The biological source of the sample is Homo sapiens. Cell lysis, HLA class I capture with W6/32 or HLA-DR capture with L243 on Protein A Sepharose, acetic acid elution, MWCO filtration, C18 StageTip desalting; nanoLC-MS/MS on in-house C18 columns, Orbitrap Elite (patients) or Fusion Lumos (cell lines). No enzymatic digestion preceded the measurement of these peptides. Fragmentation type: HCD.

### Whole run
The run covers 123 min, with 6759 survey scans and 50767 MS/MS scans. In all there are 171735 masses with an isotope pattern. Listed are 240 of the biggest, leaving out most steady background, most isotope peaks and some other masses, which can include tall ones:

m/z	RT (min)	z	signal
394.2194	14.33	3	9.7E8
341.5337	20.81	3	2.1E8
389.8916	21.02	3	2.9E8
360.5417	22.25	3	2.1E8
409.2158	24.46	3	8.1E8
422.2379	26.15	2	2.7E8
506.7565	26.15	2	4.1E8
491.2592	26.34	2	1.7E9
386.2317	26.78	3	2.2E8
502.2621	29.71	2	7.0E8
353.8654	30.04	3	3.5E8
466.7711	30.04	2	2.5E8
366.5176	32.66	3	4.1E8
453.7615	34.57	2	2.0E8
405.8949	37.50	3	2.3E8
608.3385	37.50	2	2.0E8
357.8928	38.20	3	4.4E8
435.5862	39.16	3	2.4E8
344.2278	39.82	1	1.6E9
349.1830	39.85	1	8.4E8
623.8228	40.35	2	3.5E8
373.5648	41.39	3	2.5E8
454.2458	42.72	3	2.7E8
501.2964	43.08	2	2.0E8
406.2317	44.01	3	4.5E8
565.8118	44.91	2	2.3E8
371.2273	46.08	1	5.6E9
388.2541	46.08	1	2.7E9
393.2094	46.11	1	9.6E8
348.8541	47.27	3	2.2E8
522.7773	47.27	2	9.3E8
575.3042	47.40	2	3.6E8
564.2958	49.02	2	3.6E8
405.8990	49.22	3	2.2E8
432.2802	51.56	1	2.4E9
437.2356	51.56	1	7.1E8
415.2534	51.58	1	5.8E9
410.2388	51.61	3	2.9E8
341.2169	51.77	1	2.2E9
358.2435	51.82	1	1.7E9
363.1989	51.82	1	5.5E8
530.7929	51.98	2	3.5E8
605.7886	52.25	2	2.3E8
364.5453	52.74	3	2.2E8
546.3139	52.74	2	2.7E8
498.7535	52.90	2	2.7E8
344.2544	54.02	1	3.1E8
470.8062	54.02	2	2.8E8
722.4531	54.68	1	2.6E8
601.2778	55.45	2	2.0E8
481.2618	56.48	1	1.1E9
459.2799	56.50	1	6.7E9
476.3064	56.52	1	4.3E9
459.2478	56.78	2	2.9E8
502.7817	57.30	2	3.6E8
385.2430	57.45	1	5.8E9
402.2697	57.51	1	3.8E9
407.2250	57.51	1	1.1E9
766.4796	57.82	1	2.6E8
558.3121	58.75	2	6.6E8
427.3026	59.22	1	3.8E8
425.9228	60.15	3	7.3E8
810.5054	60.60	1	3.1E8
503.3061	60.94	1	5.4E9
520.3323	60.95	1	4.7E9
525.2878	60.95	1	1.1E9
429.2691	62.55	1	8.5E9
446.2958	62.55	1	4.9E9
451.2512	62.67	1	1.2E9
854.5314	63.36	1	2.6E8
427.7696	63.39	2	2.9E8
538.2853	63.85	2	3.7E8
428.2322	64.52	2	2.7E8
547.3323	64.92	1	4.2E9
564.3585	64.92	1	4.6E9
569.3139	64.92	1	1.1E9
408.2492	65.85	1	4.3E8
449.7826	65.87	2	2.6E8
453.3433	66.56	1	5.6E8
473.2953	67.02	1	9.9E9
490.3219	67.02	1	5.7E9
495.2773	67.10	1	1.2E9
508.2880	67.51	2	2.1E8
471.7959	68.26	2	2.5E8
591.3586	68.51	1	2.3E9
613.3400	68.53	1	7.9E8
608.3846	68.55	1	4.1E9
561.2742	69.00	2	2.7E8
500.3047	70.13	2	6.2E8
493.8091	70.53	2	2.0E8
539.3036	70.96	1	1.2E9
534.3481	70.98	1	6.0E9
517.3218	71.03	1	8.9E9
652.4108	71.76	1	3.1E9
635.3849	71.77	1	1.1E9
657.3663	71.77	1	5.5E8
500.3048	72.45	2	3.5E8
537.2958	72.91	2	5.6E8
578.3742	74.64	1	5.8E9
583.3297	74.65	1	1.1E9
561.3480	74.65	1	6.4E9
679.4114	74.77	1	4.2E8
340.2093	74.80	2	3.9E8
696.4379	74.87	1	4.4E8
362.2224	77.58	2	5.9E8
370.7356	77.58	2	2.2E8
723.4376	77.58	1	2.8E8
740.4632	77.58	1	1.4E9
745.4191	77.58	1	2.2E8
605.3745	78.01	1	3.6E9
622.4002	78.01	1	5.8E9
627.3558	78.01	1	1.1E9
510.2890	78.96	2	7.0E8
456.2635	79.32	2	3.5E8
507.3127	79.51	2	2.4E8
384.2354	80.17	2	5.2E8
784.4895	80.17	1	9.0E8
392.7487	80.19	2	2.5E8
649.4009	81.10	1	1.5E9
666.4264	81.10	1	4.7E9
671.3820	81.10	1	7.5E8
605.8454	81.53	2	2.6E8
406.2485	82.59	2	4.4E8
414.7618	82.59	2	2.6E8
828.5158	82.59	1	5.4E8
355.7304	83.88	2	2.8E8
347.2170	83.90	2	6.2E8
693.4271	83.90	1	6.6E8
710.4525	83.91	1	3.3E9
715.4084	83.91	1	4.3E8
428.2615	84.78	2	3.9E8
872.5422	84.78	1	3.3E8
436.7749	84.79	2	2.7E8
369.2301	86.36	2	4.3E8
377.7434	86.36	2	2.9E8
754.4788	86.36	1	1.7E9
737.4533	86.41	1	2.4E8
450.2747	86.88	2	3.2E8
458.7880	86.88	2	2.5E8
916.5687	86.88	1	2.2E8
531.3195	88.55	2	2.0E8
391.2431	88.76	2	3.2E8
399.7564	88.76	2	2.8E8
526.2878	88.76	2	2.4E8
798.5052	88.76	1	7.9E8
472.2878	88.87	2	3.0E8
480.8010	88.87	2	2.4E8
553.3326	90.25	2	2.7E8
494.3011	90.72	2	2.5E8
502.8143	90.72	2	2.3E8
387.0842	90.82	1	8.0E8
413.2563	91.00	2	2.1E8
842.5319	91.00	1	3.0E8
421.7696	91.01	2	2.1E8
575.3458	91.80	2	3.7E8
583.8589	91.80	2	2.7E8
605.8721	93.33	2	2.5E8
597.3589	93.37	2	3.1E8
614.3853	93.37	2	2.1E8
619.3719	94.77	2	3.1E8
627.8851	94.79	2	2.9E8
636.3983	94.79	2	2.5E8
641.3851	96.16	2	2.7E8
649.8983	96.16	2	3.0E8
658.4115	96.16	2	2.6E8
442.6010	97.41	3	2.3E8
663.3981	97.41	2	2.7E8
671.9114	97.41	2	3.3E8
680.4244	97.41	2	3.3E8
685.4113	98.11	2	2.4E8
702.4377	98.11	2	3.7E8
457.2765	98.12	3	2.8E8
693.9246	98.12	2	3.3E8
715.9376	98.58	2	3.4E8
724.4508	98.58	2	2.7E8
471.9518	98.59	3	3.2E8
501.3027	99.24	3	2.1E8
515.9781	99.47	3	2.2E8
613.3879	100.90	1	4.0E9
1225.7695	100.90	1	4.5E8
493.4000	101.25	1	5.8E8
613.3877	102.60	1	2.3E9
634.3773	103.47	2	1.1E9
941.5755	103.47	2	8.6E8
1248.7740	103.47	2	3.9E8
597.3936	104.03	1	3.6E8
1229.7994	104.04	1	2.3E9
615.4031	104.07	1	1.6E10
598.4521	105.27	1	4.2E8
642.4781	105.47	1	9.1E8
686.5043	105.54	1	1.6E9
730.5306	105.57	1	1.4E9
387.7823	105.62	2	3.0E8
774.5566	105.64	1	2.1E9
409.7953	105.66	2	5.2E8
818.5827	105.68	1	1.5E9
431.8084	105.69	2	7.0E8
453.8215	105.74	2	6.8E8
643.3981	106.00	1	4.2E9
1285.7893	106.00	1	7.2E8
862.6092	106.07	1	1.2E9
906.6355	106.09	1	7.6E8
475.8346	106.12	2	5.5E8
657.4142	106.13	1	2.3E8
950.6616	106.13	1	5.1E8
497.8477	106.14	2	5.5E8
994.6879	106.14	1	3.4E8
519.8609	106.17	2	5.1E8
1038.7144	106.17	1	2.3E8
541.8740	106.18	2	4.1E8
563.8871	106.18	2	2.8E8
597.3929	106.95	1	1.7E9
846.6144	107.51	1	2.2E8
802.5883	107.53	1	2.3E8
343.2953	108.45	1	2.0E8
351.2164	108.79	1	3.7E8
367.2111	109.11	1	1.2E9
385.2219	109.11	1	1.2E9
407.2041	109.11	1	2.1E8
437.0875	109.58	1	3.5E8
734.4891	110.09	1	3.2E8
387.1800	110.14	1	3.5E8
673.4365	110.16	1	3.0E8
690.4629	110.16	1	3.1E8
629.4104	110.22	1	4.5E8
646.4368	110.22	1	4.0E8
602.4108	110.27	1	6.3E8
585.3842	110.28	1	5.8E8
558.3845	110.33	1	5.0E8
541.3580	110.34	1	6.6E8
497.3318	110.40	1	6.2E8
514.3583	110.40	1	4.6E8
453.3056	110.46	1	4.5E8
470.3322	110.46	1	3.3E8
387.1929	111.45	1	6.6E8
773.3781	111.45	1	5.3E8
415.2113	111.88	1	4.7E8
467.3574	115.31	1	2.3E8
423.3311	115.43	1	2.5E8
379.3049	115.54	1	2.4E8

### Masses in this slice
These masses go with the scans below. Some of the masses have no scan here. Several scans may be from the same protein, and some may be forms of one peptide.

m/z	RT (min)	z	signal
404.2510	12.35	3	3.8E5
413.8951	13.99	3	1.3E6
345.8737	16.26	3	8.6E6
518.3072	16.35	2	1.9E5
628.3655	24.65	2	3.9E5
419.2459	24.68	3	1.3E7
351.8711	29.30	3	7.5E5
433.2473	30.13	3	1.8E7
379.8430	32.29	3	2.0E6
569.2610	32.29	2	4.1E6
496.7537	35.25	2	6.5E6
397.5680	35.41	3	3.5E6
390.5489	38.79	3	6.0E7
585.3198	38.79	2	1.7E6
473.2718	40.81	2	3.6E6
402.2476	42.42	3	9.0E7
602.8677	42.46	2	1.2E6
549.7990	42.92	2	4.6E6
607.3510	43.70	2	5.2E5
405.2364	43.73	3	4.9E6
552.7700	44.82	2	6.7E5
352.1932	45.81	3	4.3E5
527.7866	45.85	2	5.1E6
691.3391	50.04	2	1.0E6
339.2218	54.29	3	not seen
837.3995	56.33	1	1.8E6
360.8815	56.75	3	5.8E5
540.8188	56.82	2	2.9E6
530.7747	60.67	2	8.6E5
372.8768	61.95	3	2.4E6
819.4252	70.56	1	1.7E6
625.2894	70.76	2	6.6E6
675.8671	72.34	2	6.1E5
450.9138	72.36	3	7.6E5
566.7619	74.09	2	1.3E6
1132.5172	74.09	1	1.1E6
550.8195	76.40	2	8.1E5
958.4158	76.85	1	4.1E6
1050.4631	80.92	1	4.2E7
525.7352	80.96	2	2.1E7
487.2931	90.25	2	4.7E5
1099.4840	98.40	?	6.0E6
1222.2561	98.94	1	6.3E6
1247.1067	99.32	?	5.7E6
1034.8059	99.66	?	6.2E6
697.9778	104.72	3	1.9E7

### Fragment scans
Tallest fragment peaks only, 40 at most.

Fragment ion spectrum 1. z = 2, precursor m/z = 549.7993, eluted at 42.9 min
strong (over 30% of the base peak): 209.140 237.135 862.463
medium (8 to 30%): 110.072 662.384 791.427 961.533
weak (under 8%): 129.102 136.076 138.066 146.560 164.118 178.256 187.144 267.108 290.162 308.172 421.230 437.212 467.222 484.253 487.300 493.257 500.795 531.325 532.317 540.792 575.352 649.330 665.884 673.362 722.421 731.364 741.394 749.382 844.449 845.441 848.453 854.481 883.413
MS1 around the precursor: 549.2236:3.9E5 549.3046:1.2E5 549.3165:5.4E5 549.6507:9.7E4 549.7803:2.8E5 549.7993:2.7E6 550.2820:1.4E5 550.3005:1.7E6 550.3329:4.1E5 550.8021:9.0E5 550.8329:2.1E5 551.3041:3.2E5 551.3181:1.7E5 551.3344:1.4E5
Proposed sequence: HVAESSLSRL, firm
Marked peaks:
* 110.072 = immonium H
* 209.140 = a2
* 237.135 = b2
* 290.162 = b3-H2O
* 308.172 = b3
* 437.212 = b4
* 484.253 = b9^2
* 540.792 = parent-H2O^2
* 575.352 = y5
* 662.384 = y6
* 791.427 = y7
* 844.449 = y8-H2O
* 845.441 = y8-NH3
* 862.463 = y8
* 961.533 = y9

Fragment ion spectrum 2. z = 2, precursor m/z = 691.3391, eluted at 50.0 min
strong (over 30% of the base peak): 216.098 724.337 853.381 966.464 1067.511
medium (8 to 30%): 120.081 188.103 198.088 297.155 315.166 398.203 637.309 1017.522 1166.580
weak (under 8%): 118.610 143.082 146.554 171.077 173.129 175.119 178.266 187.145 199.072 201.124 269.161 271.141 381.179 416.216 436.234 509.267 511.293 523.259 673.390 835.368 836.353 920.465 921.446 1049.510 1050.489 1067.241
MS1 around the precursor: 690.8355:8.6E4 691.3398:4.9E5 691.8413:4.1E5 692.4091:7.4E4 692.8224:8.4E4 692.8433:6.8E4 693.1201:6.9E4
Proposed sequence: NTVTIESNSGGFR, firm
Marked peaks:
* 120.081 = immonium F
* 173.129 = int. TV-CO
* 175.119 = y1
* 188.103 = a2
* 198.088 = b2-H2O
* 199.072 = b2-NH3
* 201.124 = int. TV
* 216.098 = b2
* 297.155 = b3-H2O
* 315.166 = b3
* 398.203 = b4-H2O
* 416.216 = b4
* 436.234 = y4
* 511.293 = b5-H2O
* 523.259 = y5
* 637.309 = y6
* 724.337 = y7
* 835.368 = y8-H2O
* 836.353 = y8-NH3
* 853.381 = y8
* 966.464 = y9
* 1049.510 = y10-H2O
* 1050.489 = y10-NH3
* 1067.511 = y10
* 1166.580 = y11

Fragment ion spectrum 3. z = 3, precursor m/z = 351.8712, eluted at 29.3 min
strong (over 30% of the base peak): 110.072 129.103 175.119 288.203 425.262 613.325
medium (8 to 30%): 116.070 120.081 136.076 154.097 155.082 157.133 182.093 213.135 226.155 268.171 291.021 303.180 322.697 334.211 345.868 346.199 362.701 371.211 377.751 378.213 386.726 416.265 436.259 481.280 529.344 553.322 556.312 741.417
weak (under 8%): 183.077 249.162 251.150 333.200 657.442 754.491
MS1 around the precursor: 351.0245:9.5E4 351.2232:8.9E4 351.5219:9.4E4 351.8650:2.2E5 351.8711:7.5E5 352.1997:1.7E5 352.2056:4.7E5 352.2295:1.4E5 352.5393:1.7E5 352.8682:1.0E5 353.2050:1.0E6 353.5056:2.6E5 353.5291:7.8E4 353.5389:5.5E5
Proposed sequence: QAIKGMHIR, firm
Marked peaks:
* 110.072 = immonium H
* 175.119 = y1
* 182.093 = b2-H2O
* 183.077 = b2-NH3
* 213.135 = y3^2
* 251.150 = int. HI
* 288.203 = y2
* 345.868 = parent-H2O^3
* 346.199 = parent-NH3^3
* 362.701 = y6-NH3^2
* 371.211 = y6^2
* 425.262 = y3
* 481.280 = b5-NH3
* 613.325 = y5
* 741.417 = y6

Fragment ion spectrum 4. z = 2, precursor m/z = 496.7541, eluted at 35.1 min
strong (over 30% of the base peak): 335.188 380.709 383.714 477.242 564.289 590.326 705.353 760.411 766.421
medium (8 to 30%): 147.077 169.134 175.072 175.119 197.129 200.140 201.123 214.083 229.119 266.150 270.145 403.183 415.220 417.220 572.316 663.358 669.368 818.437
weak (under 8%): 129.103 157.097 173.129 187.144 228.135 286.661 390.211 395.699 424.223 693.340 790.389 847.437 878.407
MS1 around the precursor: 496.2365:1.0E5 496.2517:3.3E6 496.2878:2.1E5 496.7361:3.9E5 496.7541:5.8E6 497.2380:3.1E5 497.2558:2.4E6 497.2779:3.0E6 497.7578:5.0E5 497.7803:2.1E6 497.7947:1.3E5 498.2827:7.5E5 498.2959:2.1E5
Proposed sequence: SSIDISQSR, firm
Marked peaks:
* 147.077 = a2
* 175.072 = b2
* 175.119 = y1
* 270.145 = b3-H2O
* 286.661 = y5-H2O^2
* 390.211 = y3
* 403.183 = b4
* 477.242 = y4
* 572.316 = y5-H2O
* 590.326 = y5
* 705.353 = y6
* 818.437 = y7
Probably mixed in: GSSPVFNQR/2 at m/z 496.25, with y3 417.220, y4 564.289, y5 663.358, y6 760.411, y7 847.437

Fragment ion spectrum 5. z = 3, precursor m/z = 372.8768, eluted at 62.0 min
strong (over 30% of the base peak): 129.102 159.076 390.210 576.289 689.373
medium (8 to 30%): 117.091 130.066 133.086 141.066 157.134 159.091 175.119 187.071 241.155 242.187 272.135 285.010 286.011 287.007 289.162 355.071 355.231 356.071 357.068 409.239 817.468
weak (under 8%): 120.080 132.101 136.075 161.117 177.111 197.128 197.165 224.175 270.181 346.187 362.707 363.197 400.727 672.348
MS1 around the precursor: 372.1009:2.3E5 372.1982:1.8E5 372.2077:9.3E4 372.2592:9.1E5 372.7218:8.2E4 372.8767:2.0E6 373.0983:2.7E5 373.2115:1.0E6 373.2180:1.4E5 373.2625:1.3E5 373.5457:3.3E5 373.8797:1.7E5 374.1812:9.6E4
Proposed sequence: DAIKLWTNR, firm
Marked peaks:
* 159.076 = a2
* 159.091 = immonium W
* 175.119 = y1
* 187.071 = b2
* 242.187 = int. IK
* 272.135 = y2-NH3
* 289.162 = y2
* 390.210 = y3
* 400.727 = y6-NH3^2
* 409.239 = y6^2
* 576.289 = y4
* 672.348 = y5-NH3
* 689.373 = y5
* 817.468 = y6

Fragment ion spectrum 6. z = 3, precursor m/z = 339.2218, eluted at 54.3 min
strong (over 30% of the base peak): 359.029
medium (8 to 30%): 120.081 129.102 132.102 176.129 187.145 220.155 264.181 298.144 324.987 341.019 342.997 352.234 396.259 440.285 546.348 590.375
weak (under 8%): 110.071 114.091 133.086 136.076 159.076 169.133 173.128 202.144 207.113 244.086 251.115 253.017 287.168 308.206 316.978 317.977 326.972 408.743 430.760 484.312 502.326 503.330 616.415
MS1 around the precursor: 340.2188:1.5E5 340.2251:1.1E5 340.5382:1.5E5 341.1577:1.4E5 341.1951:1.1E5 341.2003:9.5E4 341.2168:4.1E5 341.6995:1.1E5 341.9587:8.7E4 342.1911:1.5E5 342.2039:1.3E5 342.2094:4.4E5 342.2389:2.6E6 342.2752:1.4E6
Proposed sequence: none found

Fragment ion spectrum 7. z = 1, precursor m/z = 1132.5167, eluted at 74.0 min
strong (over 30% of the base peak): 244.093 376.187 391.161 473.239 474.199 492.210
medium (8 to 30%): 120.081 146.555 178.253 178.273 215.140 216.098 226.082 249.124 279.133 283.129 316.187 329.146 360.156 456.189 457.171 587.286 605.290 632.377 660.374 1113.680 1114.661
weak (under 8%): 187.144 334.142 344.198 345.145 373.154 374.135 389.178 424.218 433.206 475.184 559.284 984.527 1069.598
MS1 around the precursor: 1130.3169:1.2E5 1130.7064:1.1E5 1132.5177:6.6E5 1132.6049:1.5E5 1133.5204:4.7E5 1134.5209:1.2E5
Proposed sequence: NEFTITGSTY, firm
Marked peaks:
* 120.081 = immonium F
* 216.098 = a2
* 244.093 = b2
* 283.129 = y2
* 316.187 = int. TIT
* 391.161 = b3
* 492.210 = b4
* 587.286 = b5-H2O
* 605.290 = b5

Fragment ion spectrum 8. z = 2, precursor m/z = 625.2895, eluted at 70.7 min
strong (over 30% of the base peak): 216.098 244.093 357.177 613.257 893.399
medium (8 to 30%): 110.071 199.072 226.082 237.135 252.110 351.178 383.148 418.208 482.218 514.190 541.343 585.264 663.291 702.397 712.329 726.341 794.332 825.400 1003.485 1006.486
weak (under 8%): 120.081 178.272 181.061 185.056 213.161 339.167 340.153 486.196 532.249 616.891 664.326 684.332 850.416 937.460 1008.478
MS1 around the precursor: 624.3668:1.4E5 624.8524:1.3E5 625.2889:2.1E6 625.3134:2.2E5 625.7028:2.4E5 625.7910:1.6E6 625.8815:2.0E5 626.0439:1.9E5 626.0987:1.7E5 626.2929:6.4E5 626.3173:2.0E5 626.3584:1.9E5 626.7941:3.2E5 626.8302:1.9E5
Proposed sequence: NEIVMMNHVY, firm
Marked peaks:
* 110.071 = immonium H
* 213.161 = int. IV
* 216.098 = a2
* 226.082 = b2-H2O
* 237.135 = int. HV
* 244.093 = b2
* 252.110 = int. NH
* 339.167 = b3-H2O
* 340.153 = b3-NH3
* 351.178 = int. NHV
* 357.177 = b3
* 383.148 = int. MNH
* 418.208 = y3
* 482.218 = int. MNHV
* 514.190 = int. MMNH
* 532.249 = y4
* 663.291 = y5
* 794.332 = y6
* 893.399 = y7
* 1006.486 = y8

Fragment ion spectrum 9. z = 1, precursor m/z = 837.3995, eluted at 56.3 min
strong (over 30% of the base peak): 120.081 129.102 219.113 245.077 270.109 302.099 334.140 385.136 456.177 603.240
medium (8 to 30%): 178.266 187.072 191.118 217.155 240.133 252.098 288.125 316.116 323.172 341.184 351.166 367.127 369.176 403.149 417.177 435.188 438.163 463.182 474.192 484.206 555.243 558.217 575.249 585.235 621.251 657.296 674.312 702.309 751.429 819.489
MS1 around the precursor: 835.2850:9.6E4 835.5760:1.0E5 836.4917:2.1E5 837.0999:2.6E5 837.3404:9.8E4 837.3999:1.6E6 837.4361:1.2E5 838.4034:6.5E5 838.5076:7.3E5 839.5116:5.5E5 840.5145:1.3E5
Proposed sequence: FADEGTVV, good
Marked peaks:
* 120.081 = immonium F
* 191.118 = a2
* 217.155 = y2
* 219.113 = b2
* 302.099 = int. DEG
* 316.116 = int. ADE
* 334.140 = b3
* 403.149 = int. DEGT
* 435.188 = a4
* 463.182 = b4
* 603.240 = b6-H2O
* 621.251 = b6
* 702.309 = b7-H2O

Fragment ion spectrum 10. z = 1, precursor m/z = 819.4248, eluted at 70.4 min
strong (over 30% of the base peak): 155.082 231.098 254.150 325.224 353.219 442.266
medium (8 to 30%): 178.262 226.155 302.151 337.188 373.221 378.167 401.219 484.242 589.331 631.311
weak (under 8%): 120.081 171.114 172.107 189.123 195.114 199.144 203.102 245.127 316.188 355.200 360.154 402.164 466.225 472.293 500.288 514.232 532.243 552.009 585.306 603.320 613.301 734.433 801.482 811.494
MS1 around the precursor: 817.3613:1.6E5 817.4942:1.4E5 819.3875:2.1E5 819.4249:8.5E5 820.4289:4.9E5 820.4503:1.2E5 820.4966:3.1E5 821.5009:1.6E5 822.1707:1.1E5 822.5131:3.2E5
Proposed sequence: TEFPGVVA, firm
Marked peaks:
* 120.081 = immonium F
* 171.114 = y2-H2O
* 189.123 = y2
* 203.102 = a2
* 231.098 = b2
* 254.150 = int. PGV
* 302.151 = int. FPG
* 353.219 = int. PGVV
* 378.167 = b3
* 401.219 = int. FPGV
* 442.266 = y5
* 514.232 = b5-H2O
* 532.243 = b5
* 589.331 = y6
* 613.301 = b6-H2O
* 631.311 = b6

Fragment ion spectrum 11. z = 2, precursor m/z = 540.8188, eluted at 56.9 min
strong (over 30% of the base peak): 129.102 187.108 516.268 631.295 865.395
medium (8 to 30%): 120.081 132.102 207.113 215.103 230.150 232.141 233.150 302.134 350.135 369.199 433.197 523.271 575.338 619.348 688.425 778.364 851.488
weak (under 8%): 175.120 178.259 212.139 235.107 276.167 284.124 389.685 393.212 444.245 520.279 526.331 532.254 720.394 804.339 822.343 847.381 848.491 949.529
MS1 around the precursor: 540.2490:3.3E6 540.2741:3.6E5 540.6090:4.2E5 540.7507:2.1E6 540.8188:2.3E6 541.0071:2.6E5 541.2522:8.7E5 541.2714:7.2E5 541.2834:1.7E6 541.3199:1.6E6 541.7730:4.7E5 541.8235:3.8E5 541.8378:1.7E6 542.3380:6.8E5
Proposed sequence: TKYLKDVTL, firm
Marked peaks:
* 132.102 = y1
* 212.139 = b2-H2O
* 230.150 = b2
* 233.150 = y2
* 393.212 = b3
* 575.338 = y5
* 688.425 = y6
* 848.491 = b7
* 851.488 = y7
* 949.529 = b8
Probably mixed in: DVSFDFHGR/2 at m/z 540.25, with y1 175.120, b2 215.103, y2 232.141, b3 302.134, y3 369.199, y4 516.268, y5 631.295, y6 778.364, y7 865.395

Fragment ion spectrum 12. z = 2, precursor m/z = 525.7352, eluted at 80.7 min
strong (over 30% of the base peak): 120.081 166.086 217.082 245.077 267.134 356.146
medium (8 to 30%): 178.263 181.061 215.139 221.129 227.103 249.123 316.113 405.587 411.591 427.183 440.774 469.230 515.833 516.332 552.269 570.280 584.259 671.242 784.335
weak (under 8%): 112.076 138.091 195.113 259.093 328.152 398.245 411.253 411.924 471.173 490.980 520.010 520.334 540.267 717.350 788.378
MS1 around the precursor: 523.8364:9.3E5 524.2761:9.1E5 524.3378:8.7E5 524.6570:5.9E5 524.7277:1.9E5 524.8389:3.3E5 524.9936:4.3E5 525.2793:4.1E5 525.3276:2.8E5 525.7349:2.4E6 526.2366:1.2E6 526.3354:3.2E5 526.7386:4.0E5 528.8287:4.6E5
Proposed sequence: DEAPEELTF, firm
Marked peaks:
* 120.081 = immonium F
* 166.086 = y1
* 215.139 = int. LT
* 217.082 = a2
* 227.103 = int. PE
* 245.077 = b2
* 249.123 = y2-H2O
* 259.093 = int. EE
* 267.134 = y2
* 316.113 = b3
* 356.146 = int. PEE
* 427.183 = int. EAPE
* 469.230 = int. PEEL
* 570.280 = int. PEELT
* 717.350 = y6-H2O
* 784.335 = b7
* 788.378 = y7-H2O

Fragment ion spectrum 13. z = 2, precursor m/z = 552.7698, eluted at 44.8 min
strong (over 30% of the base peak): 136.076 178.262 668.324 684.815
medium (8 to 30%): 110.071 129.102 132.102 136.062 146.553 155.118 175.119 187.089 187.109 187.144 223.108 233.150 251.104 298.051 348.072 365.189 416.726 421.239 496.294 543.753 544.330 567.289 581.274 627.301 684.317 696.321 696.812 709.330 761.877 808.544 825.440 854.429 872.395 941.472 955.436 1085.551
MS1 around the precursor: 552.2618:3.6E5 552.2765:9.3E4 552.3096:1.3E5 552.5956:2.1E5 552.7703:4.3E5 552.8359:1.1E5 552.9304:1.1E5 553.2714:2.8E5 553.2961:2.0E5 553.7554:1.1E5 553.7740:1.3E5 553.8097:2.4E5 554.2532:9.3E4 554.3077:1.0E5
Proposed sequence: YSNLHEQTL, firm
Marked peaks:
* 110.071 = immonium H
* 132.102 = y1
* 136.076 = immonium Y
* 223.108 = a2
* 233.150 = y2
* 251.104 = b2
* 627.301 = y5
* 854.429 = y7
* 872.395 = b7
* 941.472 = y8
* 955.436 = b8-H2O

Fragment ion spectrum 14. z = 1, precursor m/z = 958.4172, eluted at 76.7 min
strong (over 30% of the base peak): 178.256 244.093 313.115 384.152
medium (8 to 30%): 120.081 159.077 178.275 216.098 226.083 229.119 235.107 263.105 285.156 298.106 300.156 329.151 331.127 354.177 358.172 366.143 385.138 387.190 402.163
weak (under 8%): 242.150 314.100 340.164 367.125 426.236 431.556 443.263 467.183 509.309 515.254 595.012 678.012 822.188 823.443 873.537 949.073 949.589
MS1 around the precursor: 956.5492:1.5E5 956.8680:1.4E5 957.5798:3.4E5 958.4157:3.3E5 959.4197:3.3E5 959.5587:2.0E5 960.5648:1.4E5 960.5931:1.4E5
Proposed sequence: NESAIDFY, good
Marked peaks:
* 120.081 = immonium F
* 159.077 = int. SA
* 216.098 = a2
* 229.119 = int. ID
* 235.107 = int. DF-CO
* 244.093 = b2
* 263.105 = int. DF
* 300.156 = int. AID
* 329.151 = y2
* 331.127 = b3
* 384.152 = b4-H2O
* 385.138 = b4-NH3
* 387.190 = int. SAID
* 402.163 = b4

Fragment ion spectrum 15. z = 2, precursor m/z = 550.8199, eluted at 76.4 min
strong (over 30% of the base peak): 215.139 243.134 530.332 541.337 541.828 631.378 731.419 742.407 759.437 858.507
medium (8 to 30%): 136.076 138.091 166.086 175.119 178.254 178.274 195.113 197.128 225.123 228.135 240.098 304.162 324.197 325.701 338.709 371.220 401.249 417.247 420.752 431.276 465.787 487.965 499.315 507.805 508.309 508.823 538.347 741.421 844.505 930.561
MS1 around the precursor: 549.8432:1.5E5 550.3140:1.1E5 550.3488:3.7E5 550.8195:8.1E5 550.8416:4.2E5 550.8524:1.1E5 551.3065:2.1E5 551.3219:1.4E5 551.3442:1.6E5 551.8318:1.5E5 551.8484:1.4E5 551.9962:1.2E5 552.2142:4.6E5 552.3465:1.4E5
Proposed sequence: ELVQTLLER, firm
Marked peaks:
* 175.119 = y1
* 215.139 = a2
* 225.123 = b2-H2O
* 228.135 = int. VQ
* 243.134 = b2
* 304.162 = y2
* 371.220 = y6-H2O^2
* 417.247 = y3
* 420.752 = y7-H2O^2
* 530.332 = y4
* 631.378 = y5
* 741.421 = y6-H2O
* 742.407 = y6-NH3
* 759.437 = y6
* 858.507 = y7

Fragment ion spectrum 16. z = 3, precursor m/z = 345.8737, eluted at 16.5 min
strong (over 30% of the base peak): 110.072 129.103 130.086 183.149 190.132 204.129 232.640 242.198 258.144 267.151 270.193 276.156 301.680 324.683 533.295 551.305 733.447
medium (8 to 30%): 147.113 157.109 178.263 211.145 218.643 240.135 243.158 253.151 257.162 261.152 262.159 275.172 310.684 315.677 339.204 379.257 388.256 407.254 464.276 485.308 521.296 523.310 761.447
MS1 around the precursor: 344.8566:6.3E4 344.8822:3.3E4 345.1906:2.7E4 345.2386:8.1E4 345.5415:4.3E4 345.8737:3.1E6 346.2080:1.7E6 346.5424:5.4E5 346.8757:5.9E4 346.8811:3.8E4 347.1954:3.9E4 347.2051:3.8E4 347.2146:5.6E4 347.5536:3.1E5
Proposed sequence: RIHGSPLQK, firm
Marked peaks:
* 110.072 = immonium H
* 129.103 = y1-H2O
* 130.086 = y1-NH3
* 147.113 = y1
* 183.149 = int. PL-CO
* 204.129 = b3^2
* 211.145 = int. PL
* 232.640 = b4^2
* 242.198 = a2
* 243.158 = y4^2
* 257.162 = y2-H2O
* 258.144 = y2-NH3
* 267.151 = b5-H2O^2
* 270.193 = b2
* 275.172 = y2
* 276.156 = b5^2
* 315.677 = b6-H2O^2
* 324.683 = b6^2
* 339.204 = int. PLQ
* 379.257 = a3
* 388.256 = y3
* 407.254 = b3
* 464.276 = b4
* 485.308 = y4
* 523.310 = a5
* 533.295 = b5-H2O
* 551.305 = b5
* 733.447 = a7
* 761.447 = b7

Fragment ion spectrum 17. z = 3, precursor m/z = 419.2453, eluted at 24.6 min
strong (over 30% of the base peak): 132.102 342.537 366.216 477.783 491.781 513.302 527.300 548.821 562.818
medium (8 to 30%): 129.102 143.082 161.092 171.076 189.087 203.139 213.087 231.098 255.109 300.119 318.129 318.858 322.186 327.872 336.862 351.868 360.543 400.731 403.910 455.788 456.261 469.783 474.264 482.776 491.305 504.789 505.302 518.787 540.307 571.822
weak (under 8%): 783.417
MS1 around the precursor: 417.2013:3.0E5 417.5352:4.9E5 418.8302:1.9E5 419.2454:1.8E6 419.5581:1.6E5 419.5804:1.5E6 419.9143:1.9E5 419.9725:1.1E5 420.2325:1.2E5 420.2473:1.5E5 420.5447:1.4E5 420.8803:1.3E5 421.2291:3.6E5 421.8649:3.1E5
Proposed sequence: DRIQRNKAAAL, firm
Marked peaks:
* 132.102 = y1
* 203.139 = y2
* 255.109 = b2-NH3
* 456.261 = b7^2
* 482.776 = b8-H2O^2
* 491.781 = b8^2
* 518.787 = b9-NH3^2
* 527.300 = b9^2
* 562.818 = b10^2
* 783.417 = b6

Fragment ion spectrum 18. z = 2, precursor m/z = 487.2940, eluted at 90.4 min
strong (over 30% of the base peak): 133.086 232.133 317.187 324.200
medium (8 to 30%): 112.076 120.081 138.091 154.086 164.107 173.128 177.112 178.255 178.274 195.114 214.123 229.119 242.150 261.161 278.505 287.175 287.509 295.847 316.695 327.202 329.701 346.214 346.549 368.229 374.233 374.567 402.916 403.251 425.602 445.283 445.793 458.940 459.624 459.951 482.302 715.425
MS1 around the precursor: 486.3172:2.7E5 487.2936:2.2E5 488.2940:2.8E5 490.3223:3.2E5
Proposed sequence: none found

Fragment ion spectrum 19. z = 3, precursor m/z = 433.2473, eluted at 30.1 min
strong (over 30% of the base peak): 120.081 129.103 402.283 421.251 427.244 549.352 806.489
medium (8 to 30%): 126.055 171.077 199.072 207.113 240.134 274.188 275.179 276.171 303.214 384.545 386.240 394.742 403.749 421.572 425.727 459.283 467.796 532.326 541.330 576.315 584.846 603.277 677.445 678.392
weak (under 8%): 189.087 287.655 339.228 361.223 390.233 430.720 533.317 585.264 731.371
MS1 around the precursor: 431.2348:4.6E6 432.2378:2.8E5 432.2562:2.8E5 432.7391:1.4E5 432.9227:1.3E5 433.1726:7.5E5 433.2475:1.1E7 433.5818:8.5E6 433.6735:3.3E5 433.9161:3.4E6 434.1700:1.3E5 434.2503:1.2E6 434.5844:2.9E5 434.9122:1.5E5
Proposed sequence: ESFKEKFVRK, firm
Marked peaks:
* 120.081 = immonium F
* 129.103 = y1-H2O
* 189.087 = a2
* 199.072 = b2-H2O
* 275.179 = y4^2
* 276.171 = int. FK
* 303.214 = y2
* 339.228 = y5^2
* 361.223 = y8^3
* 386.240 = int. KEK
* 390.233 = y9^3
* 394.742 = y6-H2O^2
* 402.283 = y3
* 403.749 = y6^2
* 427.244 = parent-H2O^3
* 459.283 = y7-NH3^2
* 467.796 = y7^2
* 532.326 = y4-NH3
* 541.330 = y8^2
* 549.352 = y4
* 576.315 = b9^2
* 584.846 = y9^2
* 603.277 = b5-H2O
* 677.445 = y5
* 731.371 = b6-H2O
* 806.489 = y6

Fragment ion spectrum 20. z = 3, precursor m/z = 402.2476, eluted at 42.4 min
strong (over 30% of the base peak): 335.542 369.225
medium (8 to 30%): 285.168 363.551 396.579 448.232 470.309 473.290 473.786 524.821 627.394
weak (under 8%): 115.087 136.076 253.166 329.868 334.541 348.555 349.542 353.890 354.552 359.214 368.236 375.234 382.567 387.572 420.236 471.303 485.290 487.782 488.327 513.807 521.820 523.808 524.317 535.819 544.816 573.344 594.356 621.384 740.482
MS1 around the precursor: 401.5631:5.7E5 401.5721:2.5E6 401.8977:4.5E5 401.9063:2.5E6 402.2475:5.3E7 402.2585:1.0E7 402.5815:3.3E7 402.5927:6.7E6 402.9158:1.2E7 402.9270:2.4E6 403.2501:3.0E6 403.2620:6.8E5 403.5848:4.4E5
Proposed sequence: RQYLRIRTV, firm
Marked peaks:
* 136.076 = immonium Y
* 285.168 = b2
* 359.214 = b5^2
* 375.234 = y3
* 396.579 = parent-NH3^3
* 420.236 = a3
* 448.232 = b3
* 470.309 = y4-H2O
* 471.303 = y4-NH3
* 485.290 = b7-NH3^2
* 488.327 = y4
* 524.821 = y8^2
* 535.819 = b8-NH3^2
* 627.394 = y5-NH3
* 740.482 = y6-NH3

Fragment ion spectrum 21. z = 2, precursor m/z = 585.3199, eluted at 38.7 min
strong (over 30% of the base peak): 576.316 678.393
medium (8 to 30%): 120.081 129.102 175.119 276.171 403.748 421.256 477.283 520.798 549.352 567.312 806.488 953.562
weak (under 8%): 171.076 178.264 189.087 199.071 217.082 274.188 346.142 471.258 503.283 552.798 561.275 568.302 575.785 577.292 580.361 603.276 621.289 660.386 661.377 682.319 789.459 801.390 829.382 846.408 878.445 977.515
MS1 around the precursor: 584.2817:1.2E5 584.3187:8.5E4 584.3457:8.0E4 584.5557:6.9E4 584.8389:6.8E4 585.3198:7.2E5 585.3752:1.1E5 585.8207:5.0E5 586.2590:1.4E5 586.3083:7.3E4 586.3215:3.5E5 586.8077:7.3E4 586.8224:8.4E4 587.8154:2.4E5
Against scan 19, this peptide measures about 128.09 Da lighter. Shifted by that mass: that scan's y2 to 175.119 (y1 here), y3 to 274.188 (y2 here), y4 to 421.256 (y3 here), y5 to 549.352 (y4 here), y6 to 678.393 (y5 here).
Proposed sequence: ESFKEKFVR, firm
Marked peaks:
* 120.081 = immonium F
* 175.119 = y1
* 189.087 = a2
* 199.071 = b2-H2O
* 217.082 = b2
* 274.188 = y2
* 276.171 = int. FK
* 346.142 = b3-H2O
* 403.748 = y6^2
* 421.256 = y3
* 477.283 = y7^2
* 520.798 = y8^2
* 549.352 = y4
* 576.316 = parent-H2O^2
* 603.276 = b5-H2O
* 621.289 = b5
* 660.386 = y5-H2O
* 678.393 = y5
* 789.459 = y6-NH3
* 806.488 = y6
* 878.445 = b7-H2O
* 953.562 = y7
* 977.515 = b8-H2O

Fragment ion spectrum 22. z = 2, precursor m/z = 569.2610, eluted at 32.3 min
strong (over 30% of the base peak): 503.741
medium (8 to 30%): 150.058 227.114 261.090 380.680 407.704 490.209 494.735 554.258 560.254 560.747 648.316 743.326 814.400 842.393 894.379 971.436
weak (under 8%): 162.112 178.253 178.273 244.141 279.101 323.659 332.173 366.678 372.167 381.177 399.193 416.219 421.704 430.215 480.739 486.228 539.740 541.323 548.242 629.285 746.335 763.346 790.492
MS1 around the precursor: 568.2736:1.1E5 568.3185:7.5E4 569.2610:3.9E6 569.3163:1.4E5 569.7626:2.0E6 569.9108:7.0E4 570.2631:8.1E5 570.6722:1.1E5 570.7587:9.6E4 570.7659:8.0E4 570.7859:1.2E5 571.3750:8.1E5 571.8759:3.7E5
Proposed sequence: SRMDRNVEM, firm
Marked peaks:
* 150.058 = y1
* 227.114 = b2-NH3
* 244.141 = b2
* 261.090 = y2-H2O
* 279.101 = y2
* 323.659 = b5^2
* 372.167 = b6-NH3^2
* 380.680 = b6^2
* 421.704 = b7-NH3^2
* 430.215 = b7^2
* 486.228 = b8-NH3^2
* 490.209 = b4
* 494.735 = b8^2
* 560.254 = parent-H2O^2
* 560.747 = parent-NH3^2
* 629.285 = b5-NH3
* 648.316 = y5
* 743.326 = b6-NH3
* 763.346 = y6
* 842.393 = b7-NH3
* 894.379 = y7
* 971.436 = b8-NH3

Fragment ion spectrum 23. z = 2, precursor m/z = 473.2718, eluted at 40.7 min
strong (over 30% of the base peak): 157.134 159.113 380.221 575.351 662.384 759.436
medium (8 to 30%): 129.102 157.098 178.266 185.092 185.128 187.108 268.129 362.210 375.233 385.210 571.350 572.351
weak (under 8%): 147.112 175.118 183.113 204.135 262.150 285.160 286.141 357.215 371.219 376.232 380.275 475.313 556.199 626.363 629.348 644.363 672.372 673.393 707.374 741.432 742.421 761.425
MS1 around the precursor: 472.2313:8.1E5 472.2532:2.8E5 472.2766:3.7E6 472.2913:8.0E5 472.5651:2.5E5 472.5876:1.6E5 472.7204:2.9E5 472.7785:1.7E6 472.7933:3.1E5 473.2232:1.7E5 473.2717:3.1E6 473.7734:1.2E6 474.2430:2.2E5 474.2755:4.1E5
Proposed sequence: SVPSTVISR, firm
Marked peaks:
* 157.098 = int. PS-CO
* 159.113 = a2
* 175.118 = y1
* 185.092 = int. PS
* 187.108 = b2
* 262.150 = y2
* 268.129 = int. PST-H2O
* 286.141 = int. PST
* 371.219 = y7-H2O^2
* 375.233 = y3
* 380.221 = y7^2
* 385.210 = int. VPST
* 575.351 = y5
* 662.384 = y6
* 741.432 = y7-H2O
* 759.436 = y7

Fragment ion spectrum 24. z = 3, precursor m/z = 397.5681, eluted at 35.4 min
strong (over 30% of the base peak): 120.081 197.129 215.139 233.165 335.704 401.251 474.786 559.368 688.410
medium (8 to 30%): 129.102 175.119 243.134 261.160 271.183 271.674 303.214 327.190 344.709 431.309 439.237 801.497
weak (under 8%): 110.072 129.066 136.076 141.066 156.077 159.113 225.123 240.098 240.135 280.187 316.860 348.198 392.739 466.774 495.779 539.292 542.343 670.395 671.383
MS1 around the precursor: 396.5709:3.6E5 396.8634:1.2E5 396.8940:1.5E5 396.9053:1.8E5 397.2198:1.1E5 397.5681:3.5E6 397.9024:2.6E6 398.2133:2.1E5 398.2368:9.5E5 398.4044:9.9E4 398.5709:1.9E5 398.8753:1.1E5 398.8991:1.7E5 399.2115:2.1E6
Proposed sequence: ELFIEQKKR, firm
Marked peaks:
* 120.081 = immonium F
* 175.119 = y1
* 215.139 = a2
* 225.123 = b2-H2O
* 233.165 = int. LF-CO
* 243.134 = b2
* 261.160 = int. LF
* 271.674 = y4-NH3^2
* 280.187 = y4^2
* 303.214 = y2
* 316.860 = y7^3
* 335.704 = y5-H2O^2
* 344.709 = y5^2
* 392.739 = y6-NH3^2
* 401.251 = y6^2
* 431.309 = y3
* 474.786 = y7^2
* 542.343 = y4-NH3
* 559.368 = y4
* 670.395 = y5-H2O
* 671.383 = y5-NH3
* 688.410 = y5
* 801.497 = y6

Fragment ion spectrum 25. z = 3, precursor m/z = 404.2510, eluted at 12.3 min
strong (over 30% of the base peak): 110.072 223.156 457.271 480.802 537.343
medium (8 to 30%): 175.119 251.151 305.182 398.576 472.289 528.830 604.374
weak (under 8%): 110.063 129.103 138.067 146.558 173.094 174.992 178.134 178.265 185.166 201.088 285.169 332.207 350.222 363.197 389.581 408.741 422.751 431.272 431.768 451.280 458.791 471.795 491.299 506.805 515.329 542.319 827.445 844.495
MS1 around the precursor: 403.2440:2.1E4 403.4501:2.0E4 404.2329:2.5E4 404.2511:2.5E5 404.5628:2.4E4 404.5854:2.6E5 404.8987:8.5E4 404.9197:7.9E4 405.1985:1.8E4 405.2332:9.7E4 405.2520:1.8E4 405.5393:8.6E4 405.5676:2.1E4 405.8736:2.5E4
Proposed sequence: HIVTRIKSTR, firm
Marked peaks:
* 110.072 = immonium H
* 175.119 = y1
* 223.156 = a2
* 251.151 = b2
* 332.207 = b3-H2O
* 350.222 = b3
* 363.197 = y3
* 398.576 = parent-NH3^3
* 422.751 = y7-NH3^2
* 431.272 = y7^2
* 471.795 = y8-H2O^2
* 472.289 = y8-NH3^2
* 480.802 = y8^2
* 491.299 = y4
* 528.830 = y9-NH3^2
* 537.343 = y9^2
* 604.374 = y5
* 844.495 = y7-NH3

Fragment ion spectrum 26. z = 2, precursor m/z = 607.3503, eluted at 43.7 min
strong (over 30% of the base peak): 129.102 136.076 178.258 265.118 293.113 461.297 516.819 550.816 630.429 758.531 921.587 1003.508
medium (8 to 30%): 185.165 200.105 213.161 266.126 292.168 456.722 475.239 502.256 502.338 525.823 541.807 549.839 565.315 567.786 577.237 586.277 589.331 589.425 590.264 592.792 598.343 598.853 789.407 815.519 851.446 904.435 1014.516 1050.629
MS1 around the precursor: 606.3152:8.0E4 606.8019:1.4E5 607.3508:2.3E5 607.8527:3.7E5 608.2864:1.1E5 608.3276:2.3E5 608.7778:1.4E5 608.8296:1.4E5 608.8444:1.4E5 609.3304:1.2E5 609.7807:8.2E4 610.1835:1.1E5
Proposed sequence: YEYKKRLTL, firm
Marked peaks:
* 136.076 = immonium Y
* 265.118 = a2
* 292.168 = int. YK
* 293.113 = b2
* 461.297 = y7^2
* 502.338 = y4
* 516.819 = y8-H2O^2
* 525.823 = y8^2
* 541.807 = b8^2
* 598.343 = parent-H2O^2
* 630.429 = y5
* 758.531 = y6
* 851.446 = b6-NH3
* 921.587 = y7
* 1050.629 = y8

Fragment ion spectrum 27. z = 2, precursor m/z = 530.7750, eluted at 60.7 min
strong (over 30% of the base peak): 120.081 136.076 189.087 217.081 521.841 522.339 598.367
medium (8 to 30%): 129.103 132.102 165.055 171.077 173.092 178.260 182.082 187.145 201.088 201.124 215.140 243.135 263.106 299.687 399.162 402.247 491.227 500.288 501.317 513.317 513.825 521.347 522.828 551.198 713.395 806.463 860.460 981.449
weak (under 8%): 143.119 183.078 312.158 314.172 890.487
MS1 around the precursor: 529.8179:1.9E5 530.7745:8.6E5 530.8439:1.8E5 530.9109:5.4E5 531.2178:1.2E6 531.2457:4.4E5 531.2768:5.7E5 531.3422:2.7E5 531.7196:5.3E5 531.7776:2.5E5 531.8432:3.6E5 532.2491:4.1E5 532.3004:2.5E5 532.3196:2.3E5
Proposed sequence: EAFDPVLNR, firm
Marked peaks:
* 120.081 = immonium F
* 173.092 = a2
* 183.078 = b2-H2O
* 201.088 = b2
* 299.687 = y5^2
* 312.158 = int. DPV
* 402.247 = y3
* 501.317 = y4
* 598.367 = y5
* 713.395 = y6
* 860.460 = y7

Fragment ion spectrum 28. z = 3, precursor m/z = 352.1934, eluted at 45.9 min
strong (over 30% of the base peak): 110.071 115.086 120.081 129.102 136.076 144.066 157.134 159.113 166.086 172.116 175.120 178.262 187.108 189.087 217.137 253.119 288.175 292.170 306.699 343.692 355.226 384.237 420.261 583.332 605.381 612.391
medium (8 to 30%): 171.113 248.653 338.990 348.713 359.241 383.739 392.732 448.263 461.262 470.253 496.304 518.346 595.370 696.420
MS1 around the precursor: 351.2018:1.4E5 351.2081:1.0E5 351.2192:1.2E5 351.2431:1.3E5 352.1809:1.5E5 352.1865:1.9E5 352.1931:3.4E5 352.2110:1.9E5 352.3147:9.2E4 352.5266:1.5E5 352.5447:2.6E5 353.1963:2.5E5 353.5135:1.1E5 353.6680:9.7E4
Proposed sequence: DTAALSHARL, firm
Marked peaks:
* 110.071 = immonium H
* 189.087 = a2
* 248.653 = y4^2
* 292.170 = y5^2
* 348.713 = y6^2
* 359.241 = y3
* 384.237 = y7^2
* 461.262 = y9-H2O^2
* 496.304 = y4
* 583.332 = y5
* 696.420 = y6

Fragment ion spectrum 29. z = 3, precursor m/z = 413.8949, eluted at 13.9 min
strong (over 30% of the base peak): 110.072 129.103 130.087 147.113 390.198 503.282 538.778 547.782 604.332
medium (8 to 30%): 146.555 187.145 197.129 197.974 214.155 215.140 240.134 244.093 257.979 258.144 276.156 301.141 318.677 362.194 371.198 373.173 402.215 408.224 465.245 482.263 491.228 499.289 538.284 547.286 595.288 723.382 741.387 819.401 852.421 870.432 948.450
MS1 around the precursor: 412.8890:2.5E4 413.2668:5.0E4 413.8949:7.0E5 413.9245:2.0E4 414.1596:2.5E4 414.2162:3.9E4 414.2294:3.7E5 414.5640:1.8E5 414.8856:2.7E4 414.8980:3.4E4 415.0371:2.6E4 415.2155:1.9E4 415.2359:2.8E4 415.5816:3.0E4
Proposed sequence: KQIEHTLNEK, firm
Marked peaks:
* 110.072 = immonium H
* 129.103 = y1-H2O
* 130.087 = y1-NH3
* 147.113 = y1
* 187.145 = int. TL-CO
* 197.129 = int. TL-H2O
* 215.140 = int. TL
* 240.134 = b2-NH3
* 244.093 = int. NE
* 258.144 = y2-H2O
* 276.156 = y2
* 318.677 = b5^2
* 362.194 = y6-H2O^2
* 371.198 = y6^2
* 373.173 = y3-NH3
* 390.198 = y3
* 408.224 = parent-NH3^3
* 482.263 = b4-NH3
* 499.289 = b4
* 503.282 = y4
* 538.284 = b9-H2O^2
* 538.778 = b9-NH3^2
* 547.286 = b9^2
* 547.782 = y9-NH3^2
* 604.332 = y5
* 723.382 = y6-H2O
* 741.387 = y6
* 852.421 = y7-H2O
* 870.432 = y7

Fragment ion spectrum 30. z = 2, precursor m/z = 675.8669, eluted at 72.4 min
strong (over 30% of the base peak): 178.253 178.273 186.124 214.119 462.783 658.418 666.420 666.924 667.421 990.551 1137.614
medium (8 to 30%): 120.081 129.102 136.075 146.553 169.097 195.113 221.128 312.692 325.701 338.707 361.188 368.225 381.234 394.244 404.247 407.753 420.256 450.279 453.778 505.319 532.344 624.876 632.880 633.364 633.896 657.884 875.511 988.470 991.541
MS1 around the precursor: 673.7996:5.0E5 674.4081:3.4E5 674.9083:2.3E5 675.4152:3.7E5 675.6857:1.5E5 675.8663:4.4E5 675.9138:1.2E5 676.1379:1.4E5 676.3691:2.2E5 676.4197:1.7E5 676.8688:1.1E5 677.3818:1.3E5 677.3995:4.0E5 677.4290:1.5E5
Proposed sequence: NVFDTELKGLSK, good
Marked peaks:
* 120.081 = immonium F
* 129.102 = y1-H2O
* 186.124 = a2
* 214.119 = b2
* 361.188 = b3
* 404.247 = y4
* 532.344 = y5
* 875.511 = y8
* 990.551 = y9
* 1137.614 = y10

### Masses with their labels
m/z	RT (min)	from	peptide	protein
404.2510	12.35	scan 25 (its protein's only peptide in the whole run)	HIVTRIKSTR	MRPL30 (rests on one peptide)
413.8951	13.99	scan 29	KQIEHTLNEK	PRKACA (or a close relative)
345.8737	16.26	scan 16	RIHGSPLQK	MPHOSPH10
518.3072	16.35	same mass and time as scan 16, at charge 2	RIHGSPLQK	MPHOSPH10
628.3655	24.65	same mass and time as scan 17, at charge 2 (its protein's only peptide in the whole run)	DRIQRNKAAAL	UNG (rests on one peptide)
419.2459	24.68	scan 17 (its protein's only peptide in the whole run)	DRIQRNKAAAL	UNG (rests on one peptide)
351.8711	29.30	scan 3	QAIKGMHIR	RPL17
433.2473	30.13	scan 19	ESFKEKFVRK	HIGD2A
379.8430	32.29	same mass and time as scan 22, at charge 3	SRMDRNVEM	SMARCC1 (or a close relative)
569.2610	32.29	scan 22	SRMDRNVEM	SMARCC1 (or a close relative)
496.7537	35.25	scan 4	SSIDISQSR	PRR11
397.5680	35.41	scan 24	ELFIEQKKR	NOL7
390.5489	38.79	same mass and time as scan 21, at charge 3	ESFKEKFVR	HIGD2A
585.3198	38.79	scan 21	ESFKEKFVR	HIGD2A
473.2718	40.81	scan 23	SVPSTVISR	ANKRD17
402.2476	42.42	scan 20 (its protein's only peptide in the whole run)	RQYLRIRTV	ACY1 (rests on one peptide)
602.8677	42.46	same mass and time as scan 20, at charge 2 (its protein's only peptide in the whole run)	RQYLRIRTV	ACY1 (rests on one peptide)
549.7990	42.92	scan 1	HVAESSLSRL	FBXL15
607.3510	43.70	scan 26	YEYKKRLTL	MPHOSPH10
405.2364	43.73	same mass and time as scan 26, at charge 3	YEYKKRLTL	MPHOSPH10
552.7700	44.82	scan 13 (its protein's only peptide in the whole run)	YSNLHEQTL	BORA (rests on one peptide)
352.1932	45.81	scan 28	DTAALSHARL	MAST3
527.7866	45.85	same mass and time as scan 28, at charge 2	DTAALSHARL	MAST3
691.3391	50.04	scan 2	NTVTIESNSGGFR	RNF6
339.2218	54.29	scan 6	unknown	-
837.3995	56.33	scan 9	FADEGTVV	UBR7
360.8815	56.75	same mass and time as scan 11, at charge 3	TKYLKDVTL	RPL17
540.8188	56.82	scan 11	TKYLKDVTL	RPL17
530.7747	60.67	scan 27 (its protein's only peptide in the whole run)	EAFDPVLNR	KLHL8 (rests on one peptide)
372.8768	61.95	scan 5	DAIKLWTNR	PRR11
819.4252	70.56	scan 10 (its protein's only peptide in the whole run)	TEFPGVVA	CNOT7 (rests on one peptide)
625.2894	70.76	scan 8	NEIVMMNHVY	MAST3 (or a close relative)
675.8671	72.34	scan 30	NVFDTELKGLSK	ATP2A2
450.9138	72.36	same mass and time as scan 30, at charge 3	NVFDTELKGLSK	ATP2A2
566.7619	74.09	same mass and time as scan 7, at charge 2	NEFTITGSTY	ATP2A2
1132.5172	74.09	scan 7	NEFTITGSTY	ATP2A2
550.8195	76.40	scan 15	ELVQTLLER	ANKRD17
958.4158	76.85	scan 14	NESAIDFY	NAA50
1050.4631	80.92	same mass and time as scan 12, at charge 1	DEAPEELTF	NOL7
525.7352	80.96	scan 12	DEAPEELTF	NOL7
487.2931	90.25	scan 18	unknown	-
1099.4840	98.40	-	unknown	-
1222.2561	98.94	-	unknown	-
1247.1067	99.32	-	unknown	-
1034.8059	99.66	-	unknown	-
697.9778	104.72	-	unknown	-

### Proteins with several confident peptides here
- Scans 3 and 11: 2 peptides of Large ribosomal subunit protein uL22 (RPL17, P18621). These scans cover residues 34-42 and 45-53 of its 184 residues.
- Scans 4 and 5: 2 peptides of Proline-rich protein 11 (PRR11, Q96HE9). These scans cover residues 47-55 and 71-79 of its 360 residues.
- Scans 7 and 30: 2 peptides of Sarcoplasmic/endoplasmic reticulum calcium ATPase 2 (ATP2A2, P16615). These scans cover residues 380-389 and 453-464 of its 1042 residues.
- Scans 8 and 28: 2 peptides of Microtubule-associated serine/threonine-protein kinase 3 (MAST3, O60307). These scans cover residues 167-176 and 834-843 of its 1309 residues. 1 of the peptides could also come from a close relative.
- Scans 12 and 24: 2 peptides of U3 small nucleolar RNA-associated protein NOL7 (NOL7, Q9UMY1). These scans cover residues 61-69 and 103-111 of its 257 residues.
- Scans 15 and 23: 2 peptides of Ankyrin repeat domain-containing protein 17 (ANKRD17, O75179). These scans cover residues 1097-1105 and 1731-1739 of its 2603 residues.
- Scans 16 and 26: 2 peptides of U3 small nucleolar ribonucleoprotein protein MPP10 (MPHOSPH10, O00566). These scans cover residues 57-65 and 452-460 of its 681 residues.
- Scans 19 and 21: 2 peptides of HIG1 domain family member 2A, mitochondrial (HIGD2A, Q9BW72). These scans cover residues 33-42 of its 106 residues.